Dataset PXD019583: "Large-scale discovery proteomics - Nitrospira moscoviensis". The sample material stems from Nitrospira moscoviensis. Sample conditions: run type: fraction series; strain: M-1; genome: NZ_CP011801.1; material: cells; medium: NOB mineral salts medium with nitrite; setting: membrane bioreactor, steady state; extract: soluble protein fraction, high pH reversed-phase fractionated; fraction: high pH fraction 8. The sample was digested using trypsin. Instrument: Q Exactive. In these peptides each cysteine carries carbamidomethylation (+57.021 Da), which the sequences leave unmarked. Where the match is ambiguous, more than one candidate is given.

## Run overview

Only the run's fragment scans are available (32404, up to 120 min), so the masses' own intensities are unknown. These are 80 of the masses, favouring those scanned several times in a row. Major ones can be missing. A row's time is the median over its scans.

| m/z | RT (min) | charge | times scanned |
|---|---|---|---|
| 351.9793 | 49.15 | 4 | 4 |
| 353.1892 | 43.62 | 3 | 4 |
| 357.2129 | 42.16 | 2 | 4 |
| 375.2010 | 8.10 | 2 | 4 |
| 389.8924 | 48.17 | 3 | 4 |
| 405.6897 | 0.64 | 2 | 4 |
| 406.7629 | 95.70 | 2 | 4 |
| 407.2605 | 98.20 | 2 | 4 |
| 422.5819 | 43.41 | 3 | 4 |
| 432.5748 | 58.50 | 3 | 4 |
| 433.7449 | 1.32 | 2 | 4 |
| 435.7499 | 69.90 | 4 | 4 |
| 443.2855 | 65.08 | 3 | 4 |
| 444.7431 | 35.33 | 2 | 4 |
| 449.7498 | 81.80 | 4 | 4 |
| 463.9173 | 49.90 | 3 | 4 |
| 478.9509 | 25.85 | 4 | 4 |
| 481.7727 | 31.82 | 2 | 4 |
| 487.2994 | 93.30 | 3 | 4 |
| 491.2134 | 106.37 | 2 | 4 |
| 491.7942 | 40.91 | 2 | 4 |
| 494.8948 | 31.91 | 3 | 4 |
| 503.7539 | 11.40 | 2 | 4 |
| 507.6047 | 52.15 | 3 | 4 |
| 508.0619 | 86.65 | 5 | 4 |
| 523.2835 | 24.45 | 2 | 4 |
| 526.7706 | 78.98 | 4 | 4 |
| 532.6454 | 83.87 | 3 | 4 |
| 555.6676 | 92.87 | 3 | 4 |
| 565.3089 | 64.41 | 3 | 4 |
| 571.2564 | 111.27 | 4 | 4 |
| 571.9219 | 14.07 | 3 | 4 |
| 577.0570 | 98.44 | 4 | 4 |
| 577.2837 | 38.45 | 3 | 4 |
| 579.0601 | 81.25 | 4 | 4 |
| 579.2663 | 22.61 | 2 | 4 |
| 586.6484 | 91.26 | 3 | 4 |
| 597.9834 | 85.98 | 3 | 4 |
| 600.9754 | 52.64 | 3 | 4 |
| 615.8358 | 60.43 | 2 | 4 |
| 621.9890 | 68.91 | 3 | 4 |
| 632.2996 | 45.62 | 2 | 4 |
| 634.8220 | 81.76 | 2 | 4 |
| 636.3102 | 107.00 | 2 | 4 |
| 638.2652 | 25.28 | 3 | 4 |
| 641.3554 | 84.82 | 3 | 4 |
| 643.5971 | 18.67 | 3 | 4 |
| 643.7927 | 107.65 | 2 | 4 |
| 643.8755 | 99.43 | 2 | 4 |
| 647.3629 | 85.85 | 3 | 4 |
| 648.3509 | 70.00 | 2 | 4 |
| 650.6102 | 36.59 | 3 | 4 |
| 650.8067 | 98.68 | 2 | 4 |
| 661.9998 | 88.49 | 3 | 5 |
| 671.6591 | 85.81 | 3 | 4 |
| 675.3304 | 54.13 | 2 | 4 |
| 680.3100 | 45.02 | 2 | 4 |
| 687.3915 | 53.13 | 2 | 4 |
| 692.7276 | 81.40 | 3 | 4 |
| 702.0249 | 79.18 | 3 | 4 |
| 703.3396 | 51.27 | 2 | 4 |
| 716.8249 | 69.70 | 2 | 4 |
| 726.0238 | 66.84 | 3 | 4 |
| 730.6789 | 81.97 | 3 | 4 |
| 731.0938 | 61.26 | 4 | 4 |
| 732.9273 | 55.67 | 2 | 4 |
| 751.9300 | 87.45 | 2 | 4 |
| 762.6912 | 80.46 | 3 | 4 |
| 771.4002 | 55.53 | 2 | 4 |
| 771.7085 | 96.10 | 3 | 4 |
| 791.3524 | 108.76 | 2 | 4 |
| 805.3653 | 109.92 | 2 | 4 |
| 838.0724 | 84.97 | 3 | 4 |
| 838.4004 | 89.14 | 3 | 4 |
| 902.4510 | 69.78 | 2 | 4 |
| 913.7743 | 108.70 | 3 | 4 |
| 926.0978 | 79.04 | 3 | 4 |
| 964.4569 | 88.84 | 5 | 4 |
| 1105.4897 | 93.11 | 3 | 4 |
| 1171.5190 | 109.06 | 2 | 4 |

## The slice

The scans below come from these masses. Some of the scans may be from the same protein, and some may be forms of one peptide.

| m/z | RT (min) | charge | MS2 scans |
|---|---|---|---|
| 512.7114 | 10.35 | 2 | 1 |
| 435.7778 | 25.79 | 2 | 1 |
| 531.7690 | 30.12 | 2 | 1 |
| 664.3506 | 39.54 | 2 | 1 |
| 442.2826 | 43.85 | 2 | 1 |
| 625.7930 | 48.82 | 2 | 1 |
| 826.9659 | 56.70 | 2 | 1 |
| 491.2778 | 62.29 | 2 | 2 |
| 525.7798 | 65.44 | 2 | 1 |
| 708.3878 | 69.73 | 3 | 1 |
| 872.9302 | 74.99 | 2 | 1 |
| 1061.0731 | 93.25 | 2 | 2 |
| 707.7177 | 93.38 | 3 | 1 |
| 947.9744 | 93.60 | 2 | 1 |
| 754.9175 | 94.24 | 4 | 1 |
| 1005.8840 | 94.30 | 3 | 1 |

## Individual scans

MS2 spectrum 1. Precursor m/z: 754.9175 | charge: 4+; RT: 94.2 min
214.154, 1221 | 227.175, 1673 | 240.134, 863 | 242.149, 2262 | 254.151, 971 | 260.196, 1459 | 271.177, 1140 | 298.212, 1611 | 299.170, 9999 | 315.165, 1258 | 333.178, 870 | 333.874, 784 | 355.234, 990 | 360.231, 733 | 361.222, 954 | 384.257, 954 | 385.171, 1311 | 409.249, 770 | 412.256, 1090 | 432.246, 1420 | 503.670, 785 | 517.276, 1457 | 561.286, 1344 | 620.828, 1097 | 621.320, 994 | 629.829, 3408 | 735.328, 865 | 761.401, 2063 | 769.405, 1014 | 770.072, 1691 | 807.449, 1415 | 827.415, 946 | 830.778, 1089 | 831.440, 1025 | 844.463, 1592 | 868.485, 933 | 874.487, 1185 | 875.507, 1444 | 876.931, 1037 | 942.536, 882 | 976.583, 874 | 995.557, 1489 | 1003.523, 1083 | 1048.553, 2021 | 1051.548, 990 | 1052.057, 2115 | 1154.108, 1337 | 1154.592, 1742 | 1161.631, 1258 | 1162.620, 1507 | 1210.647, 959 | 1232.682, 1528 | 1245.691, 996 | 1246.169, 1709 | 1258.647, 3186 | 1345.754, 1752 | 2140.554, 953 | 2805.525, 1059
Match: LGQIIALGFPLRDFSKPGTELTVEVEGK at M+2
Reliability: 0.90
What each peak is: internal QI-CO = 214.154; internal II = 227.175; internal QI = 242.149; a3 = 271.177; internal IIA = 298.212; b3 = 299.170; y3-H2O = 315.165; y3 = 333.178; internal QII = 355.234; a4 = 384.257; internal PGTE = 385.171; b4 = 412.256; y4 = 432.246; y5 = 561.286; y12-H2O^2 = 620.828; y12-NH3^2 = 621.320; y12^2 = 629.829; y7 = 761.401; y21^3 = 769.405; y23^3 = 830.778; y24^3 = 868.485; y8 = 874.487; y9 = 1003.523; y19^2 = 1051.548; y19^2 M+1 = 1052.057; y12 = 1258.647

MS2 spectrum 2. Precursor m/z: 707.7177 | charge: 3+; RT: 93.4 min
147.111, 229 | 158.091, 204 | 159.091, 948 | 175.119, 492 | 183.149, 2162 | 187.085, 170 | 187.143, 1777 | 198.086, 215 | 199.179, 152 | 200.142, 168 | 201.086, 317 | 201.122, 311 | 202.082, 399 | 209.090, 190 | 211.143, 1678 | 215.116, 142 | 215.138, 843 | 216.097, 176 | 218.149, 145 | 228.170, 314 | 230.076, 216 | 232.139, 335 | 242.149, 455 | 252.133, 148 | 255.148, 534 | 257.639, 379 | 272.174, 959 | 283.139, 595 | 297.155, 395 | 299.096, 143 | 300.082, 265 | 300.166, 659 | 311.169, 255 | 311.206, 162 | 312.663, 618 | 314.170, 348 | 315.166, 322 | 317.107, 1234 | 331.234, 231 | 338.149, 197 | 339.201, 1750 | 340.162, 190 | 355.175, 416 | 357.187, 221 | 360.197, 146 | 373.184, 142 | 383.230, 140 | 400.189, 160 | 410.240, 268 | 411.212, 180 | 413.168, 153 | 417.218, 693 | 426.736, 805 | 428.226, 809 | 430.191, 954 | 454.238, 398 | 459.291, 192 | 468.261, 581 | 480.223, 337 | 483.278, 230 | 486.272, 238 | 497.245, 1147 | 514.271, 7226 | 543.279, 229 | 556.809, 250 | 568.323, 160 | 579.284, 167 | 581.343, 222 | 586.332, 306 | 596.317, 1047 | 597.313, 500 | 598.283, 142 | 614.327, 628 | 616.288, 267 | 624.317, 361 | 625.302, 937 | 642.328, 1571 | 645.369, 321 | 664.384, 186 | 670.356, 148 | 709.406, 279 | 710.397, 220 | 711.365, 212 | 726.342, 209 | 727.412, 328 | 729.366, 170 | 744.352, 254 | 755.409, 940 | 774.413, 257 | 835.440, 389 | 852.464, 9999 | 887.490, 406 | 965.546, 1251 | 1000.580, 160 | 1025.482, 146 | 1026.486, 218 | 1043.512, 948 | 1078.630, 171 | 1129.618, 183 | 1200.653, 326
Match: WLQSVISNDILPLQPGQGR
Reliability: 0.99
What each peak is: y1-NH3 = 158.091; imm W = 159.091; y1 = 175.119; internal LP-CO = 183.149; internal QS-H2O = 198.086; internal IS = 201.122; internal SN = 202.082; internal LP = 211.143; internal QS = 216.097; internal ND = 230.076; y2 = 232.139; internal LQ = 242.149; y5^2 = 257.639; a2 = 272.174; internal QPG = 283.139; internal QSV-H2O = 297.155; internal SND-H2O = 299.096; b2 = 300.166; internal QSV = 315.166; internal SND = 317.107; internal PLQ = 339.201; internal PGQG = 340.162; y3 = 360.197; y4-NH3 = 400.189; y4 = 417.218; y8^2 = 426.736; b3 = 428.226; internal ISND = 430.191; y9^2 = 483.278; b4-H2O = 497.245; y5 = 514.271; a5 = 586.332; b5-H2O = 596.317; b5 = 614.327; y6-NH3 = 625.302; y6 = 642.328; b6-H2O = 709.406; b6 = 727.412; y7 = 755.409; y8-NH3 = 835.440; y8 = 852.464; y9 = 965.546; b9-NH3 = 1026.486; b9 = 1043.512; y10 = 1078.630

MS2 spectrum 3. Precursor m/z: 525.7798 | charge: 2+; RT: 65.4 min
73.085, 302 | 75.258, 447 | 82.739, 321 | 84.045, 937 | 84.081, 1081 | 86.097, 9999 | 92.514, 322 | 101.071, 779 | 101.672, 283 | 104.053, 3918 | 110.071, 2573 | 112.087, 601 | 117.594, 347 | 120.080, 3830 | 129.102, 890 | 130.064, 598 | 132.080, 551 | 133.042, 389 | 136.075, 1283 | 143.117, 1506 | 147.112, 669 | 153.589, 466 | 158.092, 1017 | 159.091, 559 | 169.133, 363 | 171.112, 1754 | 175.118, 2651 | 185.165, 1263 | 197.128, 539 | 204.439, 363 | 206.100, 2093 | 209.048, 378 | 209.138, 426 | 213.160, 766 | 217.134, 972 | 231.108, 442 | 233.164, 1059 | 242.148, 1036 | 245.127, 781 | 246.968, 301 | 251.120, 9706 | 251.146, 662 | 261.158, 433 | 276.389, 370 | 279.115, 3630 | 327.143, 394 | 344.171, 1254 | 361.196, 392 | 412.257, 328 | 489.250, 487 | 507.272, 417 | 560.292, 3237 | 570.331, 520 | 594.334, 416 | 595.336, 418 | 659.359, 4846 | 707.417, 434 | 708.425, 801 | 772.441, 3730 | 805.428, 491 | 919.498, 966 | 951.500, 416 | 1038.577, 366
Match: MFIVAQWR
Reliability: 0.99
What each peak is: imm Q-NH3 = 84.045; imm L/I = 86.097; imm Q = 101.071; imm M = 104.053; imm R-NH3 = 112.087; imm F = 120.080; internal VA-CO = 143.117; y1-NH3 = 158.092; imm W = 159.091; internal VA = 171.112; y1 = 175.118; internal IV-CO = 185.165; internal IV = 213.160; internal FI-CO = 233.164; a2 = 251.120; internal FI = 261.158; b2 = 279.115; y2-NH3 = 344.171; y2 = 361.196; y3 = 489.250; y4 = 560.292; y5 = 659.359; y6 = 772.441

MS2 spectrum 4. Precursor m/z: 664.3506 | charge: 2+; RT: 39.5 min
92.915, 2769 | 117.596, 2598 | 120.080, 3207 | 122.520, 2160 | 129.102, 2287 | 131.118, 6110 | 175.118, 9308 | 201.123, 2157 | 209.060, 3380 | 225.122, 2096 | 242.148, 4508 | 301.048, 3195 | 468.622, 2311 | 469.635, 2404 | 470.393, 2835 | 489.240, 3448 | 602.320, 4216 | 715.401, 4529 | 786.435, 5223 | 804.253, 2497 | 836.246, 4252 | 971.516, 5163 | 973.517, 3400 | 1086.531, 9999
Match: IQDGQALLGQER
Reliability: 0.99
What each peak is: y1 = 175.118; b2-NH3 = 225.122; b2 = 242.148; y4 = 489.240; y5 = 602.320; y6 = 715.401; y7 = 786.435; y9 = 971.516; y10 = 1086.531

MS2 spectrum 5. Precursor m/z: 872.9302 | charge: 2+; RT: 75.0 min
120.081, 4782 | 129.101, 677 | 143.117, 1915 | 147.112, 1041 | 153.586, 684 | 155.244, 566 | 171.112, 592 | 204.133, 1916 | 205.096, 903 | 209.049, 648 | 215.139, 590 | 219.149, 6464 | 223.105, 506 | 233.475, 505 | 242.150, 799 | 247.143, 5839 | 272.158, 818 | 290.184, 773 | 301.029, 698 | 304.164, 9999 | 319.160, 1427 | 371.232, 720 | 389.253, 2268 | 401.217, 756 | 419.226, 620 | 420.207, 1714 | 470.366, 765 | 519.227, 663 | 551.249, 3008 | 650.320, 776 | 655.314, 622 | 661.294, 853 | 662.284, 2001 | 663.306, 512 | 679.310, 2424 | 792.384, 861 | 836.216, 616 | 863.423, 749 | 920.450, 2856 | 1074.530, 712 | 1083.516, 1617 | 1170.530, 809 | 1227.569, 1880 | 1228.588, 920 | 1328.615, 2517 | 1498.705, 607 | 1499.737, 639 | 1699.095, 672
Match: VFGITGSYGAIQMTDGK
Reliability: 0.99
What each peak is: imm F = 120.081; y1-H2O = 129.101; internal GI-CO = 143.117; y1 = 147.112; internal GI = 171.112; y2 = 204.133; internal FG = 205.096; internal IT = 215.139; a2 = 219.149; internal IQ = 242.150; b2 = 247.143; internal GIT = 272.158; b3 = 304.164; y3 = 319.160; internal FGIT = 419.226; y4 = 420.207; y5 = 551.249; y6-H2O = 661.294; y6-NH3 = 662.284; y6 = 679.310; y7 = 792.384; y8 = 863.423; y9 = 920.450; y10 = 1083.516; y11 = 1170.530; y12 = 1227.569; y13 = 1328.615; y15 = 1498.705

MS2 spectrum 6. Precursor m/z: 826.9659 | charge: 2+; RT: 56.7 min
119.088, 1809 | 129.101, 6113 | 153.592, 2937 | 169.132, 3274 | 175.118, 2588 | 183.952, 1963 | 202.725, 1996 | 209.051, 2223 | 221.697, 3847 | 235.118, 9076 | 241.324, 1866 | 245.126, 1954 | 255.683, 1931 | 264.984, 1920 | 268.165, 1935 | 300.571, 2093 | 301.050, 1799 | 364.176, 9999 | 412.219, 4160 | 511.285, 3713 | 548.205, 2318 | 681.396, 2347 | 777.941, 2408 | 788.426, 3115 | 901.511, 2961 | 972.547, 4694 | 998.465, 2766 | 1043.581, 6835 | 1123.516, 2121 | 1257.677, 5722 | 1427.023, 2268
Match: VPAKDVAALVQVETGR
Reliability: 0.99
What each peak is: a2 = 169.132; y1 = 175.118; b3 = 268.165; internal PAKD = 412.219; b5 = 511.285; b7 = 681.396; y7 = 788.426; y8 = 901.511; y9 = 972.547; y10 = 1043.581; y12 = 1257.677

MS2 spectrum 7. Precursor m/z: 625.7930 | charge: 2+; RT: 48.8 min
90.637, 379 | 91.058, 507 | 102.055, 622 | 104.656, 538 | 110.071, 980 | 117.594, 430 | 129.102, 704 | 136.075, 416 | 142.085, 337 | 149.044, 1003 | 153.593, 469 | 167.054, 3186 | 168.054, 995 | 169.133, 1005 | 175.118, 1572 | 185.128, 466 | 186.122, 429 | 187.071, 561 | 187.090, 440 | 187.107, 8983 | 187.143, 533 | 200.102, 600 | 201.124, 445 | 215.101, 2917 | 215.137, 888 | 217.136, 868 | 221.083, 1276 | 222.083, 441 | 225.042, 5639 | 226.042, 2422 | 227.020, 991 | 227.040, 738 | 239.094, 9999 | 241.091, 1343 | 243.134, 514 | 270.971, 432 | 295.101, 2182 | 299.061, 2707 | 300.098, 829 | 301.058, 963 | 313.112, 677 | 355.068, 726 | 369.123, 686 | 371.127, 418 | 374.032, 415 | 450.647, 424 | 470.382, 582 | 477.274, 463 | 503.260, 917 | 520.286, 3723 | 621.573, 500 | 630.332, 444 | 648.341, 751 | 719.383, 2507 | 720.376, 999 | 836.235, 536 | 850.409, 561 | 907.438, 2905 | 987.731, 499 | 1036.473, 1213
Match: DVEGMAQPTFR
Reliability: 0.99
What each peak is: imm E = 102.055; y1 = 175.118; a2 = 187.107; b2 = 215.101; y4-NH3 = 503.260; y4 = 520.286; y5-H2O = 630.332; y5 = 648.341; y6 = 719.383; y7 = 850.409; y8 = 907.438; y9 = 1036.473

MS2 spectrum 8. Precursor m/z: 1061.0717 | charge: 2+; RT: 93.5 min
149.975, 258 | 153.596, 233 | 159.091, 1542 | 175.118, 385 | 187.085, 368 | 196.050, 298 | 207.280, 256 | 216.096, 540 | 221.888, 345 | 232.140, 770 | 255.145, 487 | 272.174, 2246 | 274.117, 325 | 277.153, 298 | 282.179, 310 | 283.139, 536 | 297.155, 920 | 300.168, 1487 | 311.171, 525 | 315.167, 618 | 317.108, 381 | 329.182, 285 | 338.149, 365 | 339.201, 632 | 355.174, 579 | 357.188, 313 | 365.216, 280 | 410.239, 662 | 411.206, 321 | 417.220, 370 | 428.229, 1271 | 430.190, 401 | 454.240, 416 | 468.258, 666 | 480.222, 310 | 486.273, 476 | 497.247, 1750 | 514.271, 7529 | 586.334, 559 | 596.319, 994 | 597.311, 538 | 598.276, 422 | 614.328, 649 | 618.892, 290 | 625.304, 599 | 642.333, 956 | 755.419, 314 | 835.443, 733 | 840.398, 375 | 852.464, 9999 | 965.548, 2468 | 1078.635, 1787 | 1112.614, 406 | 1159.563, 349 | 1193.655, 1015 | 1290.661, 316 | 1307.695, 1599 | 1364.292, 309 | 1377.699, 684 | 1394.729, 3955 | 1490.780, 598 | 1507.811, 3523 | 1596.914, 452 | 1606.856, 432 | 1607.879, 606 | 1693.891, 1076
Same neutral mass as scan 2, at another charge and at about the same time. Recurring here: scan 2's y2, y4, y5, y6, y7, y8, y9 and y10.
Match: WLQSVISNDILPLQPGQGR
Reliability: 0.99
What each peak is: imm W = 159.091; y1 = 175.118; internal QS = 216.096; y2 = 232.140; a2 = 272.174; internal QPG = 283.139; internal QSV-H2O = 297.155; b2 = 300.168; internal LQS-H2O = 311.171; internal QSV = 315.167; internal SND = 317.108; internal LQS = 329.182; internal PLQ = 339.201; b3-NH3 = 411.206; y4 = 417.220; b3 = 428.229; internal ISND = 430.190; b4-H2O = 497.247; y5 = 514.271; a5 = 586.334; b5-H2O = 596.319; b5-NH3 = 597.311; b5 = 614.328; y6-NH3 = 625.304; y6 = 642.333; y7 = 755.419; y8-NH3 = 835.443; y8 = 852.464; y9 = 965.548; y10 = 1078.635; y11 = 1193.655; y12-NH3 = 1290.661; y12 = 1307.695; y13-NH3 = 1377.699; y13 = 1394.729; y14-NH3 = 1490.780; y14 = 1507.811; b14 = 1607.879; y16 = 1693.891

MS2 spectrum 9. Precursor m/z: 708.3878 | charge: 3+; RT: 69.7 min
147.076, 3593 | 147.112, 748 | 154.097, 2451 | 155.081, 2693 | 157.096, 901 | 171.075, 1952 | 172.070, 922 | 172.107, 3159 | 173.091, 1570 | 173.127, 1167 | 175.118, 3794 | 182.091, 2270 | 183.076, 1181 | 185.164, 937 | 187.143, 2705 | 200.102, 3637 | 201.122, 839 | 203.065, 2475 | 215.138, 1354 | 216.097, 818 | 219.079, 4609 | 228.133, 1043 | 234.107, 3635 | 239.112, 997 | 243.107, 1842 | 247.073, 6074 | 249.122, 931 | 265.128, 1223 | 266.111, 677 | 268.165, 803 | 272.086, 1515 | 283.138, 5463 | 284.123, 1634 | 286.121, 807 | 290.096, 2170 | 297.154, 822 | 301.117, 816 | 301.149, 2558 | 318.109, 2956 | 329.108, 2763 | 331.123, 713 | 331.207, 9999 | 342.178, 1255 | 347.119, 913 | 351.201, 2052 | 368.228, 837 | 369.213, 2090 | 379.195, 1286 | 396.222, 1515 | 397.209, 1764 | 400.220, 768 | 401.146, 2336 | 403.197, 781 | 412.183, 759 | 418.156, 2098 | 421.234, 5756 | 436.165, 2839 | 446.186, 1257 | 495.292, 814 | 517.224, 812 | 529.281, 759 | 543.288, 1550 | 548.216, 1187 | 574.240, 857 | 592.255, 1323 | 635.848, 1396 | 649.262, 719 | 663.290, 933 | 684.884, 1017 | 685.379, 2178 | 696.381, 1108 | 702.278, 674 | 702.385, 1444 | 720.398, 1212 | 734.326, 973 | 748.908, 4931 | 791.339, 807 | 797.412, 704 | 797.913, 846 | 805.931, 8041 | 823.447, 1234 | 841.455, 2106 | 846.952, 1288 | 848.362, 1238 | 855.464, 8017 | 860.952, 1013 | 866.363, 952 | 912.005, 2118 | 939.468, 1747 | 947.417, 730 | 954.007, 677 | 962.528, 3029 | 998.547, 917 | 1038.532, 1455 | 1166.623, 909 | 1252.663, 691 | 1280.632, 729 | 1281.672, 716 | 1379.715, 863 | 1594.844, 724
Match: QATIVNGAVTIVDAARPDGVR
Reliability: 0.99
What each peak is: internal AT-H2O = 155.081; internal GV = 157.096; internal NG = 172.070; a2 = 172.107; internal AT = 173.091; internal VT-CO = 173.127; y1 = 175.118; b2-H2O = 182.091; b2-NH3 = 183.076; internal TI-CO = 187.143; b2 = 200.102; internal VT = 201.122; internal TI = 215.138; internal GAV = 228.133; internal NGA = 243.107; b3-H2O = 283.138; b3-NH3 = 284.123; b3 = 301.149; y3 = 331.207; internal VNGA = 342.178; b4-H2O = 396.222; b4-NH3 = 397.209; y8^2 = 421.234; b5-H2O = 495.292; y5 = 543.288; y13^2 = 684.884; prec-H2O^3 = 702.385; y14^2 = 720.398; y15^2 = 748.908; y16-NH3^2 = 797.412; y16-NH3^2 M+1 = 797.913; y16^2 = 805.931; y8-H2O = 823.447; y8 = 841.455; y17-NH3^2 = 846.952; y17^2 = 855.464; y18^2 = 912.005; y9-NH3 = 939.468; y19-NH3^2 = 954.007; y19^2 = 962.528; y10-NH3 = 1038.532; y12-NH3 = 1252.663

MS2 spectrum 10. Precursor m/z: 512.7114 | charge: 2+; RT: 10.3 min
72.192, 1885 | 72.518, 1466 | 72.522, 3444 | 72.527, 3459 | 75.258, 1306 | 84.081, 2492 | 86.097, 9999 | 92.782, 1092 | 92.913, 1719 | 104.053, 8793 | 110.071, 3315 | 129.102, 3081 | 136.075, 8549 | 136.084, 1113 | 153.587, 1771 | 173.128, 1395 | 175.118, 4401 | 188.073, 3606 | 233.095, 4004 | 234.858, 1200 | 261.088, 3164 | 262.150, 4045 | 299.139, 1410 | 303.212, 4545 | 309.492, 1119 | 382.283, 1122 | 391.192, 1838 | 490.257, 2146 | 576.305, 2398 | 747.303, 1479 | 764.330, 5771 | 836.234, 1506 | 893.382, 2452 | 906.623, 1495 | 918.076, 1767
Match: MENCVESR
Reliability: 0.99
What each peak is: imm M = 104.053; y1 = 175.118; a2 = 233.095; b2 = 261.088; y2 = 262.150; y3 = 391.192; y4 = 490.257; y6-NH3 = 747.303; y6 = 764.330; y7 = 893.382

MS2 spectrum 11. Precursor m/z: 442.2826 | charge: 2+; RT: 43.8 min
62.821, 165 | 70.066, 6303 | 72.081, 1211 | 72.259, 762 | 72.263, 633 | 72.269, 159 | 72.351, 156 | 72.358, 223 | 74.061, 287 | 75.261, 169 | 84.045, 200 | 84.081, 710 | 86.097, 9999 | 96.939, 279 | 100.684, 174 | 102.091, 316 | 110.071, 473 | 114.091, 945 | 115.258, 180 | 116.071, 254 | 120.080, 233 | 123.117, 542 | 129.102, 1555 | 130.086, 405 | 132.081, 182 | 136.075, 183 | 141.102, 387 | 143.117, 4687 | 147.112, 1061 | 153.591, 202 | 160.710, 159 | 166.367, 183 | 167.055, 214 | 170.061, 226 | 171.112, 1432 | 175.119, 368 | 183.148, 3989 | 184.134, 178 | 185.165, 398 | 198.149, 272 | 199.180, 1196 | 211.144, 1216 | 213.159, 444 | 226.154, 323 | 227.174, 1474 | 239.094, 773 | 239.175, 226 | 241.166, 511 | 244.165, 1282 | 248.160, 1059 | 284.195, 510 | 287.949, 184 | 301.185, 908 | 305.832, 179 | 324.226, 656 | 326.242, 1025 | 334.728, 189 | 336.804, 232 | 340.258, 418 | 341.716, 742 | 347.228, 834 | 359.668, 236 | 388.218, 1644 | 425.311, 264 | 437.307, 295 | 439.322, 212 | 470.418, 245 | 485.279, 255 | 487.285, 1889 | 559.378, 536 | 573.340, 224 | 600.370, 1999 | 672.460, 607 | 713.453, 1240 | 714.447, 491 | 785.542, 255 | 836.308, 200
Match: GLLLVSGPK
Reliability: 0.99
What each peak is: imm P = 70.066; imm V = 72.081; imm K-NH3 = 84.081; imm L/I = 86.097; y1-H2O = 129.102; y1-NH3 = 130.086; a2 = 143.117; y1 = 147.112; b2 = 171.112; internal LV-CO = 185.165; internal LL-CO = 199.180; internal LV = 213.159; y2-H2O = 226.154; internal LL = 227.174; y2 = 244.165; b3 = 284.195; y3 = 301.185; internal LLV = 326.242; internal LLL = 340.258; y4 = 388.218; y5 = 487.285; y6 = 600.370; y7 = 713.453

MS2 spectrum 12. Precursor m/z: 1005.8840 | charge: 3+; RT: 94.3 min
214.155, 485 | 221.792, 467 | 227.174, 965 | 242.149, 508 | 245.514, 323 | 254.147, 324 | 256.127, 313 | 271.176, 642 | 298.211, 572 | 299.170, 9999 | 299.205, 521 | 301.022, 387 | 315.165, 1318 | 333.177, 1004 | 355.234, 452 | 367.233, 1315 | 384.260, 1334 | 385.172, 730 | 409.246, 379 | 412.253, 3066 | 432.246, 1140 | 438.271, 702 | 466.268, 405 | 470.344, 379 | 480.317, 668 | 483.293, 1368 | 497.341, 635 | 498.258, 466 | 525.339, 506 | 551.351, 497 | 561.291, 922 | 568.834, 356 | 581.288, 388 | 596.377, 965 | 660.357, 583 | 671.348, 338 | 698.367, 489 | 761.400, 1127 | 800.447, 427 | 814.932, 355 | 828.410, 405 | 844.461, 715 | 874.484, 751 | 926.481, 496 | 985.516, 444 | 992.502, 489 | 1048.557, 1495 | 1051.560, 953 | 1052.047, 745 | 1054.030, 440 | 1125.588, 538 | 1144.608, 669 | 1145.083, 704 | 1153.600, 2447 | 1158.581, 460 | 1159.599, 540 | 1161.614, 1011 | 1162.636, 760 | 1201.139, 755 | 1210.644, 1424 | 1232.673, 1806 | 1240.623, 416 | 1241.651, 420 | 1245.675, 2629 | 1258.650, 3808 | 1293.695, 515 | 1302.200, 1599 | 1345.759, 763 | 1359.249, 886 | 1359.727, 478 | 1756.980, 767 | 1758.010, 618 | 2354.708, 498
Match: LGQIIALGFPLRDFSKPGTELTVEVEGK at M+1
Reliability: 0.85
What each peak is: internal QI-CO = 214.155; internal II = 227.174; internal QI = 242.149; internal PGT = 256.127; a3 = 271.176; internal IIA = 298.211; b3 = 299.170; y3-H2O = 315.165; y3 = 333.177; internal QII = 355.234; a4 = 384.260; internal PGTE = 385.172; b4 = 412.253; y4 = 432.246; a5 = 497.341; internal PGTEL = 498.258; b5 = 525.339; y5 = 561.291; b6 = 596.377; y6 = 660.357; y7 = 761.400; y8 = 874.484; y9-H2O = 985.516; y19^2 = 1051.560; y21-H2O^2 = 1144.608; y21-NH3^2 = 1145.083; y21^2 = 1153.600; y11 = 1161.614; y22-H2O^2 = 1201.139; y12-H2O = 1240.623; y23^2 = 1245.675; y12 = 1258.650; y24-NH3^2 = 1293.695; y24^2 = 1302.200; b16 = 1756.980

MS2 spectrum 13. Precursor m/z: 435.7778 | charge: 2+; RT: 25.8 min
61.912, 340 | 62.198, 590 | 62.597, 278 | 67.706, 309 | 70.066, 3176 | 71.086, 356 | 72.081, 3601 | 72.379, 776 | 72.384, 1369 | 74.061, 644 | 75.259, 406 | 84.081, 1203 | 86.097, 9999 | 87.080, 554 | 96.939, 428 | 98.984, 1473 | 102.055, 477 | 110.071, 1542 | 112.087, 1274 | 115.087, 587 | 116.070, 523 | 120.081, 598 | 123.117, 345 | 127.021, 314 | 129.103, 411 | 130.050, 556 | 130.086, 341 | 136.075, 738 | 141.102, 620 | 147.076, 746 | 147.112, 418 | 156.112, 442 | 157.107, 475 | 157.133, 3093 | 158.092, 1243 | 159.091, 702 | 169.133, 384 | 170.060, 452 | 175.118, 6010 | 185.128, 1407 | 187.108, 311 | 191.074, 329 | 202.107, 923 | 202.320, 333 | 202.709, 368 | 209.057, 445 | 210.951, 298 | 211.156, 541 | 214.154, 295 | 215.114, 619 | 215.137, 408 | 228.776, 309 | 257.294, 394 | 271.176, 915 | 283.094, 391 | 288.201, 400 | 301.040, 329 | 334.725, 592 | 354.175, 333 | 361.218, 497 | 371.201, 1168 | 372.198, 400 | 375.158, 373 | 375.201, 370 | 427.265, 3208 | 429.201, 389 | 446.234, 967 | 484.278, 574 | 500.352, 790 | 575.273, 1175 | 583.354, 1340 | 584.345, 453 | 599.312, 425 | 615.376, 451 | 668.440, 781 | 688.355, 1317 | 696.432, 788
Match: RVDLVLR
Reliability: 0.99
What each peak is: imm V = 72.081; imm L/I = 86.097; imm R-NH3 = 112.087; y1-H2O = 157.107; y1-NH3 = 158.092; y1 = 175.118; y2-NH3 = 271.176; y2 = 288.201; b3-NH3 = 354.175; b3 = 371.201; prec-NH3^2 = 427.265; b4 = 484.278; y4 = 500.352; b5 = 583.354; y5 = 615.376; a6 = 668.440; b6 = 696.432

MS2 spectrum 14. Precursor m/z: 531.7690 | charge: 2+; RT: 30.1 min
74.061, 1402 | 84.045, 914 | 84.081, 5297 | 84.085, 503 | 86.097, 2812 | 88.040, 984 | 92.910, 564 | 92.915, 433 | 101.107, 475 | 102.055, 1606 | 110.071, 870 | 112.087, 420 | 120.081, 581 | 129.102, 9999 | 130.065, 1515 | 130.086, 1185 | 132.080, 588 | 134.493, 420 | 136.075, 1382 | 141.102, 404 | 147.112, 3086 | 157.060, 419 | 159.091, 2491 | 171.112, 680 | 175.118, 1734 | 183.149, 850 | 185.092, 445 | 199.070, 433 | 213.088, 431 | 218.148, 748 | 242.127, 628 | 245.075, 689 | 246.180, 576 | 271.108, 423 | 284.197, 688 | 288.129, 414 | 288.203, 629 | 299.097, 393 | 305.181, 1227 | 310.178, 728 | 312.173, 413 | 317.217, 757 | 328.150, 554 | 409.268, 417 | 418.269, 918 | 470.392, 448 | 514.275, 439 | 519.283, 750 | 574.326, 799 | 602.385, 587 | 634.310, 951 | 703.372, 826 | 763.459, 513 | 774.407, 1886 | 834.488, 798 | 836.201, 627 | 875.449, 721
Match: ESDEALLSAK
Reliability: 0.99
What each peak is: imm E-H2O = 84.045; imm K-NH3 = 84.081; imm L/I = 86.097; imm D = 88.040; imm K = 101.107; a1 = 102.055; y1-H2O = 129.102; y1-NH3 = 130.086; y1 = 147.112; b2-H2O = 199.070; y2 = 218.148; y3 = 305.181; y4 = 418.269; y6 = 602.385

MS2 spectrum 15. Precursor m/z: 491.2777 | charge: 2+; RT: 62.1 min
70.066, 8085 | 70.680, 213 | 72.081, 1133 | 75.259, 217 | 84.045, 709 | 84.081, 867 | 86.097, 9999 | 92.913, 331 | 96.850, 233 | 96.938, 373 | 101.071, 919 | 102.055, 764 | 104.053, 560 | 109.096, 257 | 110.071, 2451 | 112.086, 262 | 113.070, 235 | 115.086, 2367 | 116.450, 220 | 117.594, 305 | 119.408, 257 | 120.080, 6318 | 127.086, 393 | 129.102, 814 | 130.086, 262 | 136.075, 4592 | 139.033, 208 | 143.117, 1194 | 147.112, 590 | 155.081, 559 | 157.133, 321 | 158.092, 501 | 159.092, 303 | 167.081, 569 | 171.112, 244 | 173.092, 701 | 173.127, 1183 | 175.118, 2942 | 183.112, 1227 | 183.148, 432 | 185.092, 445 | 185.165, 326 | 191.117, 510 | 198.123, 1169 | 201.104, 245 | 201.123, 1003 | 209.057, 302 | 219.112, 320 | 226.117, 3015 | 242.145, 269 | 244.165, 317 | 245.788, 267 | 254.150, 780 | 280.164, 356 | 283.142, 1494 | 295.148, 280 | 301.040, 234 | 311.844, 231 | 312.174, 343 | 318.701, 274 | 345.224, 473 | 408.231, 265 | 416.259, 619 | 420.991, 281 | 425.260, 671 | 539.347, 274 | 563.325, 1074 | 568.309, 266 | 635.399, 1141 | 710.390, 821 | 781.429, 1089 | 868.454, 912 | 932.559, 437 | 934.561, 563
Match: LSAFFAGIR
Reliability: 0.99
What each peak is: imm L/I = 86.097; imm R-NH3 = 112.086; imm F = 120.080; y1-NH3 = 158.092; a2 = 173.127; y1 = 175.118; b2-H2O = 183.112; b2 = 201.123; a3 = 244.165; b3-H2O = 254.150; y3 = 345.224; y4 = 416.259; y5 = 563.325; y6 = 710.390; y7 = 781.429; y8 = 868.454

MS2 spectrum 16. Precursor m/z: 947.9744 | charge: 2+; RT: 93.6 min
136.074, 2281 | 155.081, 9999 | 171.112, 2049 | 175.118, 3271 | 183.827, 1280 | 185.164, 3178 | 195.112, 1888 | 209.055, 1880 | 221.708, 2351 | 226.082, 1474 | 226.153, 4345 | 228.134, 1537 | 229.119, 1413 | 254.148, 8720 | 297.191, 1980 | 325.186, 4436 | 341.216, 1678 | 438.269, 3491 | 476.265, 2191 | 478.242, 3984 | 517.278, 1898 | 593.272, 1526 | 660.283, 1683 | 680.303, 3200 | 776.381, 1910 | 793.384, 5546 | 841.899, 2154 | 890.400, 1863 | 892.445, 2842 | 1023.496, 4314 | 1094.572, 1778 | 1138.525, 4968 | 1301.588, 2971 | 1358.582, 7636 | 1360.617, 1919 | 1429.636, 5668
Match: VIPGVAGYDMVLSDMTAR
Reliability: 0.99
What each peak is: imm Y = 136.074; internal PG = 155.081; internal VA = 171.112; y1 = 175.118; a2 = 185.164; internal GVA = 228.134; internal PGV = 254.148; internal PGVA = 325.186; y4 = 478.242; y5 = 593.272; y6 = 680.303; y7 = 793.384; y16^2 = 841.899; y8 = 892.445; y9 = 1023.496; y10 = 1138.525; y11 = 1301.588; y12 = 1358.582; y13 = 1429.636

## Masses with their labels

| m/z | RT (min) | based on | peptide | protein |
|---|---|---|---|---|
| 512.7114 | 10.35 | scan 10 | MENCVESR | Putative Aminomethyltransferase, glycine cleavage system T protein (A0A0K2G8U3) |
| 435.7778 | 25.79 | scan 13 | RVDLVLR | YhdP central domain-containing protein (A0A0K2GFA7) |
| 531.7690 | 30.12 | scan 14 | ESDEALLSAK | YhdP central domain-containing protein (A0A0K2GFA7) |
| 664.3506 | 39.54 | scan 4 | IQDGQALLGQER | YhdP central domain-containing protein (A0A0K2GFA7) |
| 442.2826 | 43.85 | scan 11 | GLLLVSGPK | Putative Aminomethyltransferase, glycine cleavage system T protein (A0A0K2G8U3) |
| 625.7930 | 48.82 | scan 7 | DVEGMAQPTFR | YhdP central domain-containing protein (A0A0K2GFA7) |
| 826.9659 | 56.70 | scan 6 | VPAKDVAALVQVETGR | YhdP central domain-containing protein (A0A0K2GFA7) |
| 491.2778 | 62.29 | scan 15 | LSAFFAGIR | YhdP central domain-containing protein (A0A0K2GFA7) |
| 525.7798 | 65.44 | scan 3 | MFIVAQWR | Putative Tn7-like transposition protein C (A0A0K2GI82) |
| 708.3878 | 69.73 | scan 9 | QATIVNGAVTIVDAARPDGVR | YhdP central domain-containing protein (A0A0K2GFA7) |
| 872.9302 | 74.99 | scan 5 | VFGITGSYGAIQMTDGK | YhdP central domain-containing protein (A0A0K2GFA7) |
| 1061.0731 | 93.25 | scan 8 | WLQSVISNDILPLQPGQGR | Putative Aminomethyltransferase, glycine cleavage system T protein (A0A0K2G8U3) |
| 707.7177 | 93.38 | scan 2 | WLQSVISNDILPLQPGQGR | Putative Aminomethyltransferase, glycine cleavage system T protein (A0A0K2G8U3) |
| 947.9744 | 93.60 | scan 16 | VIPGVAGYDMVLSDMTAR | YhdP central domain-containing protein (A0A0K2GFA7) |
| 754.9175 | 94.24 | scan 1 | LGQIIALGFPLRDFSKPGTELTVEVEGK at M+2 | Putative Aminomethyltransferase, glycine cleavage system T protein (A0A0K2G8U3) |
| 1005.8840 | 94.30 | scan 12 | LGQIIALGFPLRDFSKPGTELTVEVEGK at M+1 | Putative Aminomethyltransferase, glycine cleavage system T protein (A0A0K2G8U3) |

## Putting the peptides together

- Scans 1, 2, 8, 10, 11 and 12: 4 peptides of Putative Aminomethyltransferase, glycine cleavage system T protein (NITMOv2_0944, A0A0K2G8U3). These scans cover residues 78-96, 148-164 and 335-362 of its 373 residues.
- Scans 4, 5, 6, 7, 9, 13, 14, 15 and 16: 9 peptides of YhdP central domain-containing protein (NITMOv2_3250, A0A0K2GFA7). These scans cover residues 76-92, 151-171, 276-293, 380-407, 410-426 and 464-483 of its 1119 residues.